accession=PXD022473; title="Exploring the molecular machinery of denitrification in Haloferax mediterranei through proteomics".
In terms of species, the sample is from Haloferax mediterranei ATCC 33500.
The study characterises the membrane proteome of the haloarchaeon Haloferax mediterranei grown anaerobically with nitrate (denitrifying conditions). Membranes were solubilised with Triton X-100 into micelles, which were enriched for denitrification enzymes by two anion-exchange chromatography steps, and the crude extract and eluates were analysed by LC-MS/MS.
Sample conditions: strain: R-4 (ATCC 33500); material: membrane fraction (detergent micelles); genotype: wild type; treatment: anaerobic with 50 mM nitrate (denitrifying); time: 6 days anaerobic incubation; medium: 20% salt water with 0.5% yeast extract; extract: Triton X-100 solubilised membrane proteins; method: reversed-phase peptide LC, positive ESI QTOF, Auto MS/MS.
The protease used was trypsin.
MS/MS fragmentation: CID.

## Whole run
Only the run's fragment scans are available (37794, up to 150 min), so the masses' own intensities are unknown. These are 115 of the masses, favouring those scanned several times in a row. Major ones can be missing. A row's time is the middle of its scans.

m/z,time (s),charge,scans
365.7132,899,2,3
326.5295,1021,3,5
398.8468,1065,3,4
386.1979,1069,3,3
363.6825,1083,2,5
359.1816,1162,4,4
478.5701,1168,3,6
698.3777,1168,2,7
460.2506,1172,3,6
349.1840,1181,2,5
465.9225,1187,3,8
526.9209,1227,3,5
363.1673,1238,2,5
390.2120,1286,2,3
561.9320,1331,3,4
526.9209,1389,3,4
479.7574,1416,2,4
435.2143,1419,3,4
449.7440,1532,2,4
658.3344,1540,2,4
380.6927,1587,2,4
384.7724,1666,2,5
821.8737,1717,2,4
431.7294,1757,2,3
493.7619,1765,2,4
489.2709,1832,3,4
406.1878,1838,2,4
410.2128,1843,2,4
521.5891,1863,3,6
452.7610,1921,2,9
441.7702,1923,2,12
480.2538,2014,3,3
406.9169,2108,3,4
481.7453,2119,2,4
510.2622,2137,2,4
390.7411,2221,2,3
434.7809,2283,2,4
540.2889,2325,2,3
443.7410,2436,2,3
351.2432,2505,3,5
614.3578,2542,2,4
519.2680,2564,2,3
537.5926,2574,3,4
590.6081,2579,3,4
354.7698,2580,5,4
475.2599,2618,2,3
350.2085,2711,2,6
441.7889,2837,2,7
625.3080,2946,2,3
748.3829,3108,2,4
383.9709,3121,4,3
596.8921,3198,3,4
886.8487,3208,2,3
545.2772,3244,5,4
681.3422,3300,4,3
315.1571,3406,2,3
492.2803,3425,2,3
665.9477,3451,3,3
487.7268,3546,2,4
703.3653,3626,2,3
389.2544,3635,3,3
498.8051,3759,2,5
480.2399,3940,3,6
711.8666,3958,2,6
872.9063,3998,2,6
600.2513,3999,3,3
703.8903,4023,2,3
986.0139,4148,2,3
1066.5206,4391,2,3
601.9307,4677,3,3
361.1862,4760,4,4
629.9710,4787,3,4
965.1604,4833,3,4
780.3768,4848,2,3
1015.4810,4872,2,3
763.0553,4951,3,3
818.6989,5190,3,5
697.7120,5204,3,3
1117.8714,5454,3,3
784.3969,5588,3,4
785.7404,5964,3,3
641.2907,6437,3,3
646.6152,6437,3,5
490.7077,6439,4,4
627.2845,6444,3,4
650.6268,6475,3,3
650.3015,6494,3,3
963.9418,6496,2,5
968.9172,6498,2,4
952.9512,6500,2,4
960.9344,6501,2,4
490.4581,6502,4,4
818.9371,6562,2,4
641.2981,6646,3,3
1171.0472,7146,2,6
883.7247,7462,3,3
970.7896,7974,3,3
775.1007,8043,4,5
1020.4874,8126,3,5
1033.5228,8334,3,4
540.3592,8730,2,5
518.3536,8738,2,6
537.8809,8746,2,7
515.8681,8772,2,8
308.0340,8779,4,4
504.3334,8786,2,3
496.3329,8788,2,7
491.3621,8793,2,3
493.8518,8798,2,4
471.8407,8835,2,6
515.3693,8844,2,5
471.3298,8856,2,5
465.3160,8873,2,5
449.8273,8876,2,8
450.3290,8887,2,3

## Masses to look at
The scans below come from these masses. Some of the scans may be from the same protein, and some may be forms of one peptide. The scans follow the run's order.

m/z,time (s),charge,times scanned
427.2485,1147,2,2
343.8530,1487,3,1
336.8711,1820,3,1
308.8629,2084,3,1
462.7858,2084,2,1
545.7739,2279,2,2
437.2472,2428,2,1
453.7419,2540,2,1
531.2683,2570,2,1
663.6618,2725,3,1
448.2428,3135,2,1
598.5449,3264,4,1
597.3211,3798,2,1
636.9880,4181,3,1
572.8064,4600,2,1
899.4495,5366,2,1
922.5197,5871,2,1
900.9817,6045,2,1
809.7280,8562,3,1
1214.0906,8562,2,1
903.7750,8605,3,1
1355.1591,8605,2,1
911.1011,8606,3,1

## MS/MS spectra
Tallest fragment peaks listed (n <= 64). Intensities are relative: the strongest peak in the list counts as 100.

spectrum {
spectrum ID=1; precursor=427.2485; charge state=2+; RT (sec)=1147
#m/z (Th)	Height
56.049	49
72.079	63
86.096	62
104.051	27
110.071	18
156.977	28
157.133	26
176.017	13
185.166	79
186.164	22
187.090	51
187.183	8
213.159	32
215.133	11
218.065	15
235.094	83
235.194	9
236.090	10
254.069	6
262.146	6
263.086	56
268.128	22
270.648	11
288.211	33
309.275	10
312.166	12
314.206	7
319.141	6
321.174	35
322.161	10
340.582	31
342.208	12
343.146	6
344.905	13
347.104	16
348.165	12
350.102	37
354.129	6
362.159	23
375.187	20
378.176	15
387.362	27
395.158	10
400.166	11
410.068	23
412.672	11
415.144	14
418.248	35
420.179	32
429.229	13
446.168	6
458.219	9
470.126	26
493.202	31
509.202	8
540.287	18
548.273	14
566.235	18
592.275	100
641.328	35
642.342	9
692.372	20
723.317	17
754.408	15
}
Likeliest peptide: unknown

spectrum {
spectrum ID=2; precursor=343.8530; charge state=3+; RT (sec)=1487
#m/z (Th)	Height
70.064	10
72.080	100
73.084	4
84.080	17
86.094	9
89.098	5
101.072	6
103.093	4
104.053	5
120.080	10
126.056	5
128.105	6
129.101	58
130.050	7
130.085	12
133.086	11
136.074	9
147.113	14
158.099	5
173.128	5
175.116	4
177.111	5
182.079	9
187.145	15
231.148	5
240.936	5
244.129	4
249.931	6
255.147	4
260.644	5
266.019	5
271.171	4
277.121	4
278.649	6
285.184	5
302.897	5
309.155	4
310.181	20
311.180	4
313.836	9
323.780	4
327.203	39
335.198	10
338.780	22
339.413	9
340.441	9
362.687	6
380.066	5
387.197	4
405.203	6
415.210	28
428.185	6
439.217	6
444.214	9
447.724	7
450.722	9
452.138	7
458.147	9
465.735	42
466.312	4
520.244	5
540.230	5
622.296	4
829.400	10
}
Likeliest peptide: VTDKFEYK
Assignment confidence: strong, 90%
Not ruled out: nothing close
Protein: isopentenyl-diphosphate Delta-isomerase (idi, I3R7J1)
Identified fragments: [(72.080, "immonium V"), (73.084, "immonium V iso1"), (84.080, "immonium K-NH3"), (120.080, "immonium F"), (129.101, "y1-H2O"), (130.085, "y1-NH3"), (136.074, "immonium Y"), (147.113, "y1"), (173.128, "a2"), (310.181, "y2"), (415.210, "y6++"), (439.217, "y3"), (465.735, "y7++"), (520.244, "internal-DKFE"), (829.400, "y6")]

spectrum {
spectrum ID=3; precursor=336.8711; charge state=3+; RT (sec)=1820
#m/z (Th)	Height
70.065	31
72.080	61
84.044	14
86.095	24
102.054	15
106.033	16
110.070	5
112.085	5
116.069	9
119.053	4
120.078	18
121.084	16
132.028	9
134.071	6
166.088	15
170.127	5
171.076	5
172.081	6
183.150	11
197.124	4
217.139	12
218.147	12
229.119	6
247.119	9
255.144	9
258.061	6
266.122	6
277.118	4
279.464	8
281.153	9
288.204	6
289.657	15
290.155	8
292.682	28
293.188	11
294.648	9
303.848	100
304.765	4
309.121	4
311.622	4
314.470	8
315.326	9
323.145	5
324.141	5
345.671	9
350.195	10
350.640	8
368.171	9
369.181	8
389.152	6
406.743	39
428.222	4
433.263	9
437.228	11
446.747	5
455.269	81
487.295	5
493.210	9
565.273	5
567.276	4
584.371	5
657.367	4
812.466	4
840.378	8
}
Likeliest peptide: VPIDVGRPR
Assignment confidence: strong, 95%
Not ruled out: nothing close
Protein: Transcriptional regulator (HFX_2853, I3R8G3)
Identified fragments: [(70.065, "immonium P"), (72.080, "immonium V"), (86.095, "immonium L/I"), (112.085, "immonium R-NH3"), (255.144, "y2-NH3"), (292.682, "y5++"), (303.848, "y8+++"), (350.195, "y6++"), (406.743, "y7++"), (428.222, "internal-DVGR"), (446.747, "y8-NH3++"), (455.269, "y8++"), (584.371, "y5"), (812.466, "y7")]

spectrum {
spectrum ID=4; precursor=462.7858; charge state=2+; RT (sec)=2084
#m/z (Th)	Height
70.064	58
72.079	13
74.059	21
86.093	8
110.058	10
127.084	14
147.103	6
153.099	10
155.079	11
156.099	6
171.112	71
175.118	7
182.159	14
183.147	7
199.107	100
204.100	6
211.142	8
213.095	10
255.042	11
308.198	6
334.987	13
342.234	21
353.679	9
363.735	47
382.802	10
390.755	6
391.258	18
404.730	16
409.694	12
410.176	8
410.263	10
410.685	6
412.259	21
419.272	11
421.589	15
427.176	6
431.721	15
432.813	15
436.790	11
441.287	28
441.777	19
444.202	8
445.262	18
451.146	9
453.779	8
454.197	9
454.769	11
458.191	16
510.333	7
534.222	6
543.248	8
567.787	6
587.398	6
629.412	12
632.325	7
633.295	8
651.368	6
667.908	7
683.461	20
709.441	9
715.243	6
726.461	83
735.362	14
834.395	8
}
Likeliest peptide: TPPLAK(carb)VR
Assignment confidence: strong, 85%
Not ruled out: nothing close
Protein: Transcriptional regulator (HFX_2853, I3R8G3)
Identified fragments: [(70.064, "immonium P"), (72.079, "immonium V"), (74.059, "a1"), (171.112, "a2"), (175.118, "y1"), (183.147, "internal-PL-CO"), (199.107, "b2"), (211.142, "internal-PL"), (308.198, "internal-PPL"), (363.735, "y6++"), (412.259, "y7++"), (453.779, "parent-H2O++"), (629.412, "y5"), (709.441, "y6-NH3"), (726.461, "y6")]

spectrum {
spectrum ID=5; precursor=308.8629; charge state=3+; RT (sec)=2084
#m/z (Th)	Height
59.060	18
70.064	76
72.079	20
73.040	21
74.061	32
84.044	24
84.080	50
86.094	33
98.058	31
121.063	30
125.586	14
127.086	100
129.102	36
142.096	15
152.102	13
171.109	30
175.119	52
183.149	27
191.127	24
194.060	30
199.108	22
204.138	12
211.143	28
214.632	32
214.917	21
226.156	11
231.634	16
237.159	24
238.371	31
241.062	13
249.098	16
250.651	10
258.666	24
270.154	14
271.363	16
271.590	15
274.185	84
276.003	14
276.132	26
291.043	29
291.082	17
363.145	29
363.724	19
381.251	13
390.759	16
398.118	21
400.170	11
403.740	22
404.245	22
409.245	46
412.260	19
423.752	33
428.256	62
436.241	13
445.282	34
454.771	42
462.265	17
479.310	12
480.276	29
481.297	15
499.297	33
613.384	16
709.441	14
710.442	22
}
Same neutral mass as scan 4, at another charge and at about the same time. Shared peaks include scan 4's b2, y1 and y7++.
Likeliest peptide: TPPLAK(carb)VR
Assignment confidence: strong, 90%
Not ruled out: nothing close
Protein: Transcriptional regulator (HFX_2853, I3R8G3)
Identified fragments: [(70.064, "immonium P"), (72.079, "immonium V"), (74.061, "a1"), (86.094, "immonium L/I"), (171.109, "a2"), (175.119, "y1"), (199.108, "b2"), (214.632, "y3-NH3++"), (258.666, "y4++"), (274.185, "y2"), (381.251, "a4"), (403.740, "y7-NH3++"), (404.245, "y7-NH3++ iso1"), (409.245, "b4"), (412.260, "y7++"), (428.256, "y3-NH3"), (445.282, "y3"), (462.265, "b5-H2O"), (480.276, "b5"), (499.297, "y4-NH3"), (709.441, "y6-NH3")]

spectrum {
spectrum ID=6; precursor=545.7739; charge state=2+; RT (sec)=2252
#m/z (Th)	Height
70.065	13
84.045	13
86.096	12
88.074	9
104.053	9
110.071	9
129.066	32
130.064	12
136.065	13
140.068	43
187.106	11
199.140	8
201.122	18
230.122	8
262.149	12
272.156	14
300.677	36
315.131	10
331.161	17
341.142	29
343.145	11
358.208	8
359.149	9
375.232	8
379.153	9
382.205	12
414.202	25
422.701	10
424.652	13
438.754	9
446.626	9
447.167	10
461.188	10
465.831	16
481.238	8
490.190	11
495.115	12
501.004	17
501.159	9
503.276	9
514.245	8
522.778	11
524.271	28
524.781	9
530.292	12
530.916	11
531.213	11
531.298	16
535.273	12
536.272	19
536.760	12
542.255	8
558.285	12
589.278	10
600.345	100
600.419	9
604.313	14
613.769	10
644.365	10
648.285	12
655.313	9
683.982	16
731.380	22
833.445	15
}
Likeliest peptide: not identified

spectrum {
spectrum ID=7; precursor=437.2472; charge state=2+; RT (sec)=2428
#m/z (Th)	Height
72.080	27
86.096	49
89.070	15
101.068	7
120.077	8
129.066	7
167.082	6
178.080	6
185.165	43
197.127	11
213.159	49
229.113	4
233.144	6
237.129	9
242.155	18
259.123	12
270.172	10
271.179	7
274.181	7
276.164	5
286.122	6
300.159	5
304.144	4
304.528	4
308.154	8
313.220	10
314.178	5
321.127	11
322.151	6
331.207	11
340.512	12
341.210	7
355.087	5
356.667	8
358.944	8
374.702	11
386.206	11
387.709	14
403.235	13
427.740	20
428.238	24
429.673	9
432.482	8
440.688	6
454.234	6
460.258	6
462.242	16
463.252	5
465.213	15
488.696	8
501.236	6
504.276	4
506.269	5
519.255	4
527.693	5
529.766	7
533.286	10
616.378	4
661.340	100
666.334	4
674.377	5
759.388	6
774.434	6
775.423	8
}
Likeliest peptide: VLGAAMVGR
Assignment confidence: weak, 45%
Not ruled out: nothing close
Protein: NADH oxidase (noxA1, I3RB56), if the peptide is right
Identified fragments: [(72.080, "immonium V"), (86.096, "immonium L/I"), (129.066, "internal-GA"), (185.165, "a2"), (213.159, "b2"), (313.220, "a4"), (314.178, "y3-NH3"), (331.207, "y3"), (341.210, "b4"), (387.709, "y8++"), (428.238, "parent-H2O++"), (462.242, "y4"), (533.286, "y5"), (661.340, "y7"), (774.434, "y8")]

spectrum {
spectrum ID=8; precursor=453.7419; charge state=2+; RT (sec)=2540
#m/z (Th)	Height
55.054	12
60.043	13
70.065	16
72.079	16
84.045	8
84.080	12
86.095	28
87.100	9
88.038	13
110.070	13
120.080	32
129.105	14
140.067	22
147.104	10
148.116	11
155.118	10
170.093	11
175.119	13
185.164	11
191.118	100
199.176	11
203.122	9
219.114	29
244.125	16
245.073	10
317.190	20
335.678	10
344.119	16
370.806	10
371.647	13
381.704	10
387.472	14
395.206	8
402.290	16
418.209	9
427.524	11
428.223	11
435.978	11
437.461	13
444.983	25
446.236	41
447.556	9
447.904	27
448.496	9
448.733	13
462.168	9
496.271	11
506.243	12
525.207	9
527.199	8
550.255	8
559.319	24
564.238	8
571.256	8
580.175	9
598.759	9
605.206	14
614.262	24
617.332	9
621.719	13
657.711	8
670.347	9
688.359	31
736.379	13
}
Likeliest peptide: AFELEAAR
Assignment confidence: very strong, 99%
Not ruled out: nothing close
Protein: NADH oxidase (noxA1, I3RB56)
Identified fragments: [(84.045, "immonium E-H2O"), (86.095, "immonium L/I"), (120.080, "immonium F"), (175.119, "y1"), (191.118, "a2"), (219.114, "b2"), (317.190, "y3"), (335.678, "y6-H2O++"), (428.223, "y4-H2O"), (446.236, "y4"), (559.319, "y5"), (670.347, "y6-H2O"), (688.359, "y6")]

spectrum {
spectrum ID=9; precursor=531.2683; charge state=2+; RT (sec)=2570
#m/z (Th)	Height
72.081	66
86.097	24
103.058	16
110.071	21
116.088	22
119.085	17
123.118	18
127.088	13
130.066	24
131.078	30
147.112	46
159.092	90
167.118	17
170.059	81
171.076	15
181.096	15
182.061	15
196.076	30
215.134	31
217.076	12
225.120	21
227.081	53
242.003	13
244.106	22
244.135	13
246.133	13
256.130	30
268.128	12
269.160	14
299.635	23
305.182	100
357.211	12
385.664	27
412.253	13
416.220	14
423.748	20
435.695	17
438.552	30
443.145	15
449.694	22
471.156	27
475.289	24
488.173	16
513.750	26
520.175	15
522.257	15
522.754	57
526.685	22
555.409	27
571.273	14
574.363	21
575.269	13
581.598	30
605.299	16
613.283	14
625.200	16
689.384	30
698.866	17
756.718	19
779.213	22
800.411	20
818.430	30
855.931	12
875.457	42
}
Likeliest peptide: WGEDVGIASK
Assignment confidence: very strong, 99%
Not ruled out: nothing close
Protein: Transcriptional regulator (HFX_2853, I3R8G3)
Identified fragments: [(72.081, "immonium V"), (86.097, "immonium L/I"), (147.112, "y1"), (159.092, "immonium W"), (244.106, "b2"), (305.182, "y3"), (475.289, "y5"), (488.173, "b4"), (522.257, "parent-H2O++"), (522.754, "parent-NH3++"), (574.363, "y6"), (689.384, "y7"), (800.411, "y8-H2O"), (818.430, "y8"), (875.457, "y9")]

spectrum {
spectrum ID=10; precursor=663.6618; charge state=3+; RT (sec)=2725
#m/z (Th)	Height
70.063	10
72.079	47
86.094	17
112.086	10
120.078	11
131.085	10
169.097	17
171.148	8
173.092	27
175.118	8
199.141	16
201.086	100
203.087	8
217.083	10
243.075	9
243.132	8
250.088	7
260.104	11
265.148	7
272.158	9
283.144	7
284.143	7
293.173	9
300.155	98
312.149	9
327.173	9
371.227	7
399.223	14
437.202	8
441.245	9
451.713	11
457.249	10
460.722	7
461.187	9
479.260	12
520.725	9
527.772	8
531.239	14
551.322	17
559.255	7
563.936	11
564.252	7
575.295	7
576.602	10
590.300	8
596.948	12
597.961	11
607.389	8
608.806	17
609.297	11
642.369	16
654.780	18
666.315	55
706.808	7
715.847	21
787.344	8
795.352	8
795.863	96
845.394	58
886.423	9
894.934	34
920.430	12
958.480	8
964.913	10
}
Likeliest peptide: AEVVC(cam)VDGSDDRTPEIAR
Assignment confidence: strong, 90%
Not ruled out: nothing close
Protein: Glycosyl transferase family 2 (wcaA, I3R569)
Identified fragments: [(70.063, "immonium P"), (72.079, "immonium V"), (86.094, "immonium L/I"), (112.086, "immonium R-NH3"), (173.092, "a2"), (175.118, "y1"), (201.086, "b2"), (243.132, "internal-EI"), (272.158, "a3"), (293.173, "y5++"), (300.155, "b3"), (371.227, "a4"), (399.223, "b4"), (479.260, "y8++"), (527.772, "y9-H2O++"), (559.255, "b5"), (563.936, "y15+++"), (608.806, "y11++"), (666.315, "y12++"), (715.847, "y13++"), (787.344, "y14-NH3++"), (795.863, "y14++"), (845.394, "y15++"), (886.423, "y16-NH3++"), (894.934, "y16++")]

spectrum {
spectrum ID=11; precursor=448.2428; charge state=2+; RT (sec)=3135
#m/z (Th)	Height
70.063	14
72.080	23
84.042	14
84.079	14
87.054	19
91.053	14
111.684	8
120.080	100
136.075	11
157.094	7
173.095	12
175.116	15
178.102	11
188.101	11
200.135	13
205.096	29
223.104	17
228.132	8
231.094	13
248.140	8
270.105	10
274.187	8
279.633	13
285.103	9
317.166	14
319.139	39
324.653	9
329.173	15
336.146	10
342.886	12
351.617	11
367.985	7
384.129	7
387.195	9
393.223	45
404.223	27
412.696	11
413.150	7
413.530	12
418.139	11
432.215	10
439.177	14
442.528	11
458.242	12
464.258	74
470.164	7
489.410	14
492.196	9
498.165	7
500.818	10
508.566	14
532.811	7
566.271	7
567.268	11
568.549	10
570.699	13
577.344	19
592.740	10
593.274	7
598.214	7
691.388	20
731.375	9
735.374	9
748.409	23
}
Likeliest peptide: FGNIAFAR
Assignment confidence: very strong, 99%
Not ruled out: nothing close
Protein: Glycosyl transferase family 2 (wcaA, I3R569)
Identified fragments: [(87.054, "immonium N"), (120.080, "immonium F"), (175.116, "y1"), (205.096, "b2"), (319.139, "b3"), (393.223, "y3"), (464.258, "y4"), (577.344, "y5"), (691.388, "y6"), (731.375, "y7-NH3"), (748.409, "y7")]

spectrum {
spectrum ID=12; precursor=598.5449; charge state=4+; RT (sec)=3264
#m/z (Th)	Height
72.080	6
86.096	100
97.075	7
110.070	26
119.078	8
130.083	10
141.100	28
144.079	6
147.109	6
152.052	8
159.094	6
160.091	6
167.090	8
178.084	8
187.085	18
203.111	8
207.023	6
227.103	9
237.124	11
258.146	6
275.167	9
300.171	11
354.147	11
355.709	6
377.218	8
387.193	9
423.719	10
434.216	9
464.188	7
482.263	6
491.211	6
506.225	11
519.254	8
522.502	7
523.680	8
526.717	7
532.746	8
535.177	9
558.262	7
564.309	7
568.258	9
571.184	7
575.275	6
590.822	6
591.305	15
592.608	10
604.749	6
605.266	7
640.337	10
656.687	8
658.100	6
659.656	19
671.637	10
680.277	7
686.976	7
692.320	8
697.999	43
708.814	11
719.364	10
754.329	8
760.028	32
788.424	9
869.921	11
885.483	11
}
Likeliest peptide: LWDTHWDGTVASHPVQGQTQK
Assignment confidence: very strong, 99%
Not ruled out: nothing close
Protein: isopentenyl-diphosphate Delta-isomerase (idi, I3R7J1)
Identified fragments: [(72.080, "immonium V"), (86.096, "immonium L/I"), (110.070, "immonium H"), (159.094, "immonium W"), (258.146, "y2-NH3"), (275.167, "y2"), (300.171, "b2"), (506.225, "b8++"), (640.337, "y12++"), (659.656, "y18+++"), (697.999, "y19+++"), (719.364, "y14++"), (760.028, "y20+++"), (788.424, "y7"), (869.921, "y16++"), (885.483, "y8")]

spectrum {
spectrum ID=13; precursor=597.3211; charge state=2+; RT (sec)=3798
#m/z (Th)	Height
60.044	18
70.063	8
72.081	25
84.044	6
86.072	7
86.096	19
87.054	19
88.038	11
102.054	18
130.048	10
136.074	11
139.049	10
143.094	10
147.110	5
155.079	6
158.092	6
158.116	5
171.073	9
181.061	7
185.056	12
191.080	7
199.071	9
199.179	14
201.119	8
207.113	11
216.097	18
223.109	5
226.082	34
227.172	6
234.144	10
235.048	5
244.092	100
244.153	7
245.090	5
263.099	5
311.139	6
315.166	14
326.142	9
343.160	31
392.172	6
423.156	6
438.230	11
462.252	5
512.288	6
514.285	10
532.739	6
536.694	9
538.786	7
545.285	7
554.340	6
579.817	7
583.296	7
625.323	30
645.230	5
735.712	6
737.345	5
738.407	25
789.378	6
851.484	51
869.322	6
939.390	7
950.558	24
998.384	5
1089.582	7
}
Likeliest peptide: NEVLLYDISK
Assignment confidence: very strong, 99%
Not ruled out: nothing close
Protein: Transcriptional regulator (HFX_2853, I3R8G3)
Identified fragments: [(60.044, "immonium S"), (72.081, "immonium V"), (84.044, "immonium E-H2O"), (86.096, "immonium L/I"), (87.054, "a1"), (88.038, "immonium D"), (102.054, "immonium E"), (136.074, "immonium Y"), (147.110, "y1"), (216.097, "a2"), (226.082, "b2-H2O"), (234.144, "y2"), (244.092, "b2"), (315.166, "a3"), (343.160, "b3"), (438.230, "b4-H2O"), (462.252, "y4"), (625.323, "y5"), (738.407, "y6"), (851.484, "y7"), (950.558, "y8")]

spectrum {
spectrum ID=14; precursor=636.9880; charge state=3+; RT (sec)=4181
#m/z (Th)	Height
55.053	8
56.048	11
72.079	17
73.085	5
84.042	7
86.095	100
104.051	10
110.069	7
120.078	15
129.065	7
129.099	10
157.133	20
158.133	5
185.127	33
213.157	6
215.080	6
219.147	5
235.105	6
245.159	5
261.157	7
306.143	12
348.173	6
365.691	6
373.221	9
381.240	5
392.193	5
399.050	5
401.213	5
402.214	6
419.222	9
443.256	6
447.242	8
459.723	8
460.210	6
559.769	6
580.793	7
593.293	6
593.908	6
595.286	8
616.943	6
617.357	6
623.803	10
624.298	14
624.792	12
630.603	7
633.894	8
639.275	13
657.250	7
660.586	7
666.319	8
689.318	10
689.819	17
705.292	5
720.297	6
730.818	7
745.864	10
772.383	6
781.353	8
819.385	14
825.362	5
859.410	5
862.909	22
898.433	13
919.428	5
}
Likeliest peptide: LASFLMGATVHDTTTGMR
Assignment confidence: very strong, 99%
Not ruled out: nothing close
Protein: Glycosyl transferase family 2 (wcaA, I3R569)
Identified fragments: [(72.079, "immonium V"), (86.095, "immonium L/I"), (104.051, "immonium M"), (110.069, "immonium H"), (129.065, "internal-GA"), (157.133, "a2"), (185.127, "b2"), (306.143, "internal-ASF"), (401.213, "b4-H2O"), (419.222, "b4"), (559.769, "y10++"), (595.286, "y11++"), (623.803, "y12++"), (666.319, "y6"), (689.318, "y13++"), (689.819, "y13++ iso1"), (745.864, "y14++"), (781.353, "y7"), (819.385, "y15++"), (862.909, "y16++"), (898.433, "y17++")]

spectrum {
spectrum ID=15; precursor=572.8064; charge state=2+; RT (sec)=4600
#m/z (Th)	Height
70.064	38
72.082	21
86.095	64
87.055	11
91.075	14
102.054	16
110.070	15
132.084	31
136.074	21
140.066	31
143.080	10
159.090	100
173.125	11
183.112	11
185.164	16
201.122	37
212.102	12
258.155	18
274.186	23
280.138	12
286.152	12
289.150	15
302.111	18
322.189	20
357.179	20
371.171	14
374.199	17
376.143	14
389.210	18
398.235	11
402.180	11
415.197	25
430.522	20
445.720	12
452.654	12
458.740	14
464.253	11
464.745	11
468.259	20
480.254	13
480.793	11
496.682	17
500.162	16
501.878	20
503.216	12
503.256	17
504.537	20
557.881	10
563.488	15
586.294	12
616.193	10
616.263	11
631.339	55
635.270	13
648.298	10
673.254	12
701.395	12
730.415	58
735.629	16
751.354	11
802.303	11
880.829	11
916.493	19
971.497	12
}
Likeliest peptide: LDWVELDVR
Assignment confidence: very strong, 99%
Not ruled out: nothing close
Protein: Glycerophosphodiester phosphodiesterase (ugpQ, I3R7F3)
Identified fragments: [(72.082, "immonium V"), (86.095, "immonium L/I"), (102.054, "immonium E"), (159.090, "immonium W"), (201.122, "a2"), (274.186, "y2"), (389.210, "y3"), (415.197, "b3"), (458.740, "y7++"), (631.339, "y5"), (730.415, "y6"), (916.493, "y7")]

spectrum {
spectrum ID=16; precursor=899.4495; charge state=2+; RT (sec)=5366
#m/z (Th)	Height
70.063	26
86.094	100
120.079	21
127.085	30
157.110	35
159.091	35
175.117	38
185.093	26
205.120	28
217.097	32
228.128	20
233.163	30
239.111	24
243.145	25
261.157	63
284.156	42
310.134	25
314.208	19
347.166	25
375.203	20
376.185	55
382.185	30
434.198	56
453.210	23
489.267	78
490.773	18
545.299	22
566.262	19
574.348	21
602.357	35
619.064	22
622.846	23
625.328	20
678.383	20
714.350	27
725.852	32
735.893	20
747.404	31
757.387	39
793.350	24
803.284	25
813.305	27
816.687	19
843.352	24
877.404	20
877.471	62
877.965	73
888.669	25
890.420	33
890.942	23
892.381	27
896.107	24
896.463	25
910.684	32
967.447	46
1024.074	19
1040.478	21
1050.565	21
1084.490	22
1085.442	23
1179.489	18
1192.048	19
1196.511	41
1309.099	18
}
Likeliest peptide: FLDLINDGYDVVSGDR
Assignment confidence: strong, 90%
Not ruled out: nothing close
Protein: Glycosyl transferase family 2 (wcaA, I3R569)
Identified fragments: [(86.094, "immonium L/I"), (120.079, "immonium F"), (175.117, "y1"), (233.163, "a2"), (243.145, "b2-H2O"), (261.157, "b2"), (347.166, "y3"), (376.185, "b3"), (434.198, "y4"), (489.267, "b4"), (602.357, "b5"), (890.420, "parent-H2O++"), (967.447, "y9"), (1179.489, "y11-NH3"), (1196.511, "y11")]

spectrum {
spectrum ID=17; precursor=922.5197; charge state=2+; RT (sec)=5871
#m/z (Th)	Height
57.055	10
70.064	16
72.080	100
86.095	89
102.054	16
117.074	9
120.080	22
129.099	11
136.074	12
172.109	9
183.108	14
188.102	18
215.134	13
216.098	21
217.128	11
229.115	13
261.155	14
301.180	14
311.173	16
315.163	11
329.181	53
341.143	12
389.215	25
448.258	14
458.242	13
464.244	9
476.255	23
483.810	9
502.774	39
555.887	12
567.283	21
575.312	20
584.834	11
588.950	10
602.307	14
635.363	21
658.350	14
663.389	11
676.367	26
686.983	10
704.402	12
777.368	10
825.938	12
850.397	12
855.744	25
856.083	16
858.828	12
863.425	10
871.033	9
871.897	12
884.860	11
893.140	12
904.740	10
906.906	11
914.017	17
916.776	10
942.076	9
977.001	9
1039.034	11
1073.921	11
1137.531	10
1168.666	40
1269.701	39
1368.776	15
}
Likeliest peptide: NTLFVTPNSVVALVGAGGK
Assignment confidence: strong, 90%
Not ruled out: nothing close
Protein: Transcriptional regulator (HFX_2853, I3R8G3)
Identified fragments: [(70.064, "immonium P"), (72.080, "immonium V"), (86.095, "immonium L/I"), (120.080, "immonium F"), (188.102, "a2"), (216.098, "b2"), (261.155, "y3"), (311.173, "b3-H2O"), (315.163, "y4-NH3"), (329.181, "b3"), (389.215, "y5"), (448.258, "a4"), (458.242, "b4-H2O"), (476.255, "b4"), (575.312, "b5"), (584.834, "y13++"), (635.363, "y14++"), (658.350, "b6-H2O"), (676.367, "b6"), (914.017, "parent-NH3++"), (1168.666, "y13"), (1269.701, "y14"), (1368.776, "y15")]

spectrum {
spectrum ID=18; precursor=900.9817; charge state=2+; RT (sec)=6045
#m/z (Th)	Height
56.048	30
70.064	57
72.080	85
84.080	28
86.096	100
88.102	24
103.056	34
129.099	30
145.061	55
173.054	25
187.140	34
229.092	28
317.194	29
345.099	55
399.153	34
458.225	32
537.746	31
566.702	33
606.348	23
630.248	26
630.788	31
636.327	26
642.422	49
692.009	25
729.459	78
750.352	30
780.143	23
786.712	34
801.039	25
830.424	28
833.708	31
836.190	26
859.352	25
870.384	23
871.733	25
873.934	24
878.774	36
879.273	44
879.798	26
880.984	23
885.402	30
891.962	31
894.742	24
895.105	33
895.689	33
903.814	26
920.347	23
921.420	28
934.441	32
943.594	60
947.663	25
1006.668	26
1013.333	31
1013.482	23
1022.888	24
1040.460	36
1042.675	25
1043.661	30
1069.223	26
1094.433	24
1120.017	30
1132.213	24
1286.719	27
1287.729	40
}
Likeliest peptide: GDGDGLDEVTISLLVAAR
Assignment confidence: strong, 90%
Not ruled out: nothing close
Protein: Transcriptional regulator (HFX_2853, I3R8G3)
Identified fragments: [(72.080, "immonium V"), (86.096, "immonium L/I"), (145.061, "a2"), (173.054, "b2"), (317.194, "y3"), (345.099, "b4"), (630.248, "b7"), (642.422, "y6"), (729.459, "y7"), (891.962, "parent-H2O++"), (943.594, "y9"), (1042.675, "y10"), (1286.719, "y12"), (1287.729, "y12 iso1")]

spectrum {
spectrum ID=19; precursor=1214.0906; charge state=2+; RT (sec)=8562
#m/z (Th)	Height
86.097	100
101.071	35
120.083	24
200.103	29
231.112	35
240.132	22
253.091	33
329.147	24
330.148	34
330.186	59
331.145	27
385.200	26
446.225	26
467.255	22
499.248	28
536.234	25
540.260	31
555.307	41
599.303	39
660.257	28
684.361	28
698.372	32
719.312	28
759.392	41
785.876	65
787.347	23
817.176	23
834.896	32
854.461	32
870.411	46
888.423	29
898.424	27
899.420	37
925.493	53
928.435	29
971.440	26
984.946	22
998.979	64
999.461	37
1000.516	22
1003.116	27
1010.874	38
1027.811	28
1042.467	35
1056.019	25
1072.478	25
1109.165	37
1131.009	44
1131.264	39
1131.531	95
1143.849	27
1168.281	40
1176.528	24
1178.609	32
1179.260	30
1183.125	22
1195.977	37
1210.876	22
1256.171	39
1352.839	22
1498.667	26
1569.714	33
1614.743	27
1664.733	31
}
Likeliest peptide: LGADELVDADADELAAVAQELLEG
Assignment confidence: strong, 90%
Not ruled out: nothing close
Protein: Transcriptional regulator (HFX_2853, I3R8G3)
Identified fragments: [(86.097, "immonium L/I"), (101.071, "immonium Q"), (599.303, "b6"), (698.372, "b7"), (759.392, "y7"), (999.461, "b10"), (1000.516, "y10"), (1498.667, "b15"), (1569.714, "b16")]

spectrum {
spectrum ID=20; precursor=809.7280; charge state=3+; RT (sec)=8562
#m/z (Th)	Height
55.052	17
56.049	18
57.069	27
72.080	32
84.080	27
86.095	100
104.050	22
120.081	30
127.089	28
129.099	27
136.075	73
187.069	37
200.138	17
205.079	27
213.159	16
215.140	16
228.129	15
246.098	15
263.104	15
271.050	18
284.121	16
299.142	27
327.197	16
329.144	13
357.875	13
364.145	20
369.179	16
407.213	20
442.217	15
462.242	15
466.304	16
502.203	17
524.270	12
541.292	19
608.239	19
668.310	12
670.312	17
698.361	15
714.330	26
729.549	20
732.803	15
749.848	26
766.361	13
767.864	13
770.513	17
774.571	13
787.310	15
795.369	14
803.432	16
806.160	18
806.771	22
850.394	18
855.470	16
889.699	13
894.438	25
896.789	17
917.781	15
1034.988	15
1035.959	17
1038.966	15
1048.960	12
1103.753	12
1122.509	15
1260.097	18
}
Likeliest peptide: LGADELVDADADELAAVAQELLEG
Assignment confidence: weak, 60%
Not ruled out: nothing close
Protein: Transcriptional regulator (HFX_2853, I3R8G3), if the peptide is right
Identified fragments: [(72.080, "immonium V"), (86.095, "immonium L/I"), (187.069, "y2-H2O"), (205.079, "y2"), (698.361, "b7")]

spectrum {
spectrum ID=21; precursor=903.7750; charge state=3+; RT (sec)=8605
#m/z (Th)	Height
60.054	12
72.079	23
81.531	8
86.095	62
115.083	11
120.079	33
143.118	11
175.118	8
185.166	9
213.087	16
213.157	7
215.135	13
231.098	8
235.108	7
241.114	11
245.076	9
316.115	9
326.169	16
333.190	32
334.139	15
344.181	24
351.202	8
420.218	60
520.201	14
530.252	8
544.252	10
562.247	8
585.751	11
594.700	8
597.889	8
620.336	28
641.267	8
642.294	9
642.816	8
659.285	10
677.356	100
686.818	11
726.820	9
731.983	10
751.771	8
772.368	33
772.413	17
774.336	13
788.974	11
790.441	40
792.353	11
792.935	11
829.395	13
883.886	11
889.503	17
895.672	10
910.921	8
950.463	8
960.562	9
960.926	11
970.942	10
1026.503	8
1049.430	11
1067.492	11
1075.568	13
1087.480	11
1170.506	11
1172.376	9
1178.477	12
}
Likeliest peptide: ETLAEDIGEETLADFDAVLGSLSSAR
Assignment confidence: very strong, 99%
Not ruled out: nothing close
Protein: Transcriptional regulator (HFX_2853, I3R8G3)
Identified fragments: [(72.079, "immonium V"), (86.095, "immonium L/I"), (120.079, "immonium F"), (175.118, "y1"), (185.166, "internal-VL-CO"), (213.087, "b2-H2O"), (213.157, "internal-VL"), (231.098, "b2"), (245.076, "internal-ED"), (316.115, "internal-AED"), (326.169, "b3-H2O"), (333.190, "y3"), (334.139, "internal-ADF"), (344.181, "b3"), (420.218, "y4"), (544.252, "b5"), (620.336, "y6"), (641.267, "b6-H2O"), (659.285, "b6"), (677.356, "y7"), (772.368, "b7"), (790.441, "y8"), (829.395, "b8"), (889.503, "y9"), (960.562, "y10"), (1075.568, "y11"), (1087.480, "b10"), (1170.506, "b11-H2O")]

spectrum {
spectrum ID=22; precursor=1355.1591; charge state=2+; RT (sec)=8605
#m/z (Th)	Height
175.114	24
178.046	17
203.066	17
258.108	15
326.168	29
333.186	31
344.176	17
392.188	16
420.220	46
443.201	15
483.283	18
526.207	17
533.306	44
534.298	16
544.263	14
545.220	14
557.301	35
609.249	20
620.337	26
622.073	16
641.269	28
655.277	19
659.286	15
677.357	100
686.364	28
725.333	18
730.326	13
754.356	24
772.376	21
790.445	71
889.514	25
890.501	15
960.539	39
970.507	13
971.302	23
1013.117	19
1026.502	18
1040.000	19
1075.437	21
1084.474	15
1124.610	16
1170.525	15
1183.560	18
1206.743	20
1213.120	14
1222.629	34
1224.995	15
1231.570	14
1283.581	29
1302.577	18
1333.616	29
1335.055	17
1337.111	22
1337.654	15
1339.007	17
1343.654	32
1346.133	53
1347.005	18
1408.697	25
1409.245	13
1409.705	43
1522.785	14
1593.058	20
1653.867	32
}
The same neutral mass as scan 21, in a different charge state and at about the same time. Shared peaks include that scan's b6, b7, y3, y4, y6, y7, y8 and y9.
Likeliest peptide: ETLAEDIGEETLADFDAVLGSLSSAR
Assignment confidence: very strong, 99%
Not ruled out: nothing close
Protein: Transcriptional regulator (HFX_2853, I3R8G3)
Identified fragments: [(326.168, "b3-H2O"), (333.186, "y3"), (344.176, "b3"), (420.220, "y4"), (533.306, "y5"), (544.263, "b5"), (620.337, "y6"), (641.269, "b6-H2O"), (659.286, "b6"), (677.357, "y7"), (754.356, "b7-H2O"), (772.376, "b7"), (790.445, "y8"), (889.514, "y9"), (960.539, "y10"), (1170.525, "b11-H2O"), (1183.560, "y23++"), (1222.629, "y12"), (1283.581, "b12-H2O"), (1337.654, "y13"), (1346.133, "parent-H2O++"), (1408.697, "y14"), (1409.705, "y14 iso1")]

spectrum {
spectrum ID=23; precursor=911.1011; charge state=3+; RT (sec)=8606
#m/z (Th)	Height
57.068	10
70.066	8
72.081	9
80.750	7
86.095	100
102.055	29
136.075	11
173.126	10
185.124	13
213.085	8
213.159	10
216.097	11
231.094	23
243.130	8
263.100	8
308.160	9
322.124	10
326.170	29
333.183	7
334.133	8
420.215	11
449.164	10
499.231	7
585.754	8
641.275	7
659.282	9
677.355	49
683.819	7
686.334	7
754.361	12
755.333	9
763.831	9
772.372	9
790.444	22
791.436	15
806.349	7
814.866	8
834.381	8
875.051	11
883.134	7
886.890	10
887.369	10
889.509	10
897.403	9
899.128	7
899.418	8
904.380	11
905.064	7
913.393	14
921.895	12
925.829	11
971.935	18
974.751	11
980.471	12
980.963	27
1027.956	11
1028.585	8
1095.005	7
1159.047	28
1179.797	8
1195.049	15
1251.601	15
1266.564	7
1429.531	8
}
Likeliest peptide: ETLAEDIGEETLADFDAVLGSLSSAR with a sodium ion in place of a proton (+21.982 Da); the site is not settled
Assignment confidence: weak, 40%
Not ruled out: nothing close
Protein: Transcriptional regulator (HFX_2853, I3R8G3), if the peptide is right
Identified fragments: [(72.081, "immonium V"), (86.095, "immonium L/I"), (102.055, "a1"), (213.085, "b2-H2O"), (213.159, "internal-VL"), (231.094, "b2"), (263.100, "internal-DF"), (326.170, "b3-H2O"), (333.183, "y3"), (420.215, "y4"), (449.164, "internal-ADFD"), (641.275, "b6-H2O"), (659.282, "b6"), (677.355, "y7"), (754.361, "b7-H2O"), (772.372, "b7"), (790.444, "y8"), (889.509, "y9"), (971.935, "y19-NH3++"), (980.471, "y19++"), (1159.047, "y22++")]

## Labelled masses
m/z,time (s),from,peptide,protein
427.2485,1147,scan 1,unknown,-
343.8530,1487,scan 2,VTDKFEYK,idi
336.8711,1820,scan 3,VPIDVGRPR,Transcriptional regulator (I3R8G3)
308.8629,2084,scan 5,TPPLAK(carb)VR,Transcriptional regulator (I3R8G3)
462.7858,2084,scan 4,TPPLAK(carb)VR,Transcriptional regulator (I3R8G3)
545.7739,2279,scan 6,unknown,-
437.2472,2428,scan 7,VLGAAMVGR (only a guess),"noxA1, if the peptide is right"
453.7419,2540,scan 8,AFELEAAR,noxA1
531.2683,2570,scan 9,WGEDVGIASK,Transcriptional regulator (I3R8G3)
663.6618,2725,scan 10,AEVVC(cam)VDGSDDRTPEIAR,wcaA
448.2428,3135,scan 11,FGNIAFAR,wcaA
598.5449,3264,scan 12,LWDTHWDGTVASHPVQGQTQK,idi
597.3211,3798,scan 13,NEVLLYDISK,Transcriptional regulator (I3R8G3)
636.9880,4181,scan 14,LASFLMGATVHDTTTGMR,wcaA
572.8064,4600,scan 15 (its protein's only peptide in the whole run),LDWVELDVR,ugpQ (rests on one peptide)
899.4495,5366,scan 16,FLDLINDGYDVVSGDR,wcaA
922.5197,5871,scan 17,NTLFVTPNSVVALVGAGGK,Transcriptional regulator (I3R8G3)
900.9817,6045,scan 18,GDGDGLDEVTISLLVAAR,Transcriptional regulator (I3R8G3)
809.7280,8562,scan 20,LGADELVDADADELAAVAQELLEG (uncertain),"Transcriptional regulator (I3R8G3), if the peptide is right"
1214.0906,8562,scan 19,LGADELVDADADELAAVAQELLEG,Transcriptional regulator (I3R8G3)
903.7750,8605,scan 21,ETLAEDIGEETLADFDAVLGSLSSAR,Transcriptional regulator (I3R8G3)
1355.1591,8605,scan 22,ETLAEDIGEETLADFDAVLGSLSSAR,Transcriptional regulator (I3R8G3)
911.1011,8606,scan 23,"ETLAEDIGEETLADFDAVLGSLSSAR plus a sodium ion in place of a proton (+21.982 Da), site not determined (only a guess)","Transcriptional regulator (I3R8G3), if the peptide is right"

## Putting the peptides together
- Scans 2 and 12: 2 peptides of isopentenyl-diphosphate Delta-isomerase (idi, I3R7J1). These scans cover residues 71-91 and 114-121 of its 189 residues.
- Scans 3, 4, 5, 9, 13, 17, 18, 19, 21 and 22: 8 peptides of Transcriptional regulator (HFX_2853, I3R8G3). These scans cover residues 96-114, 147-218, 239-247 and 252-275 of its 275 residues. Scans 20 and 23 may belong here too.
- Scans 10, 11, 14 and 16: 4 peptides of Glycosyl transferase family 2 (wcaA, I3R569). These scans cover residues 37-54, 101-116 and 130-155 of its 228 residues.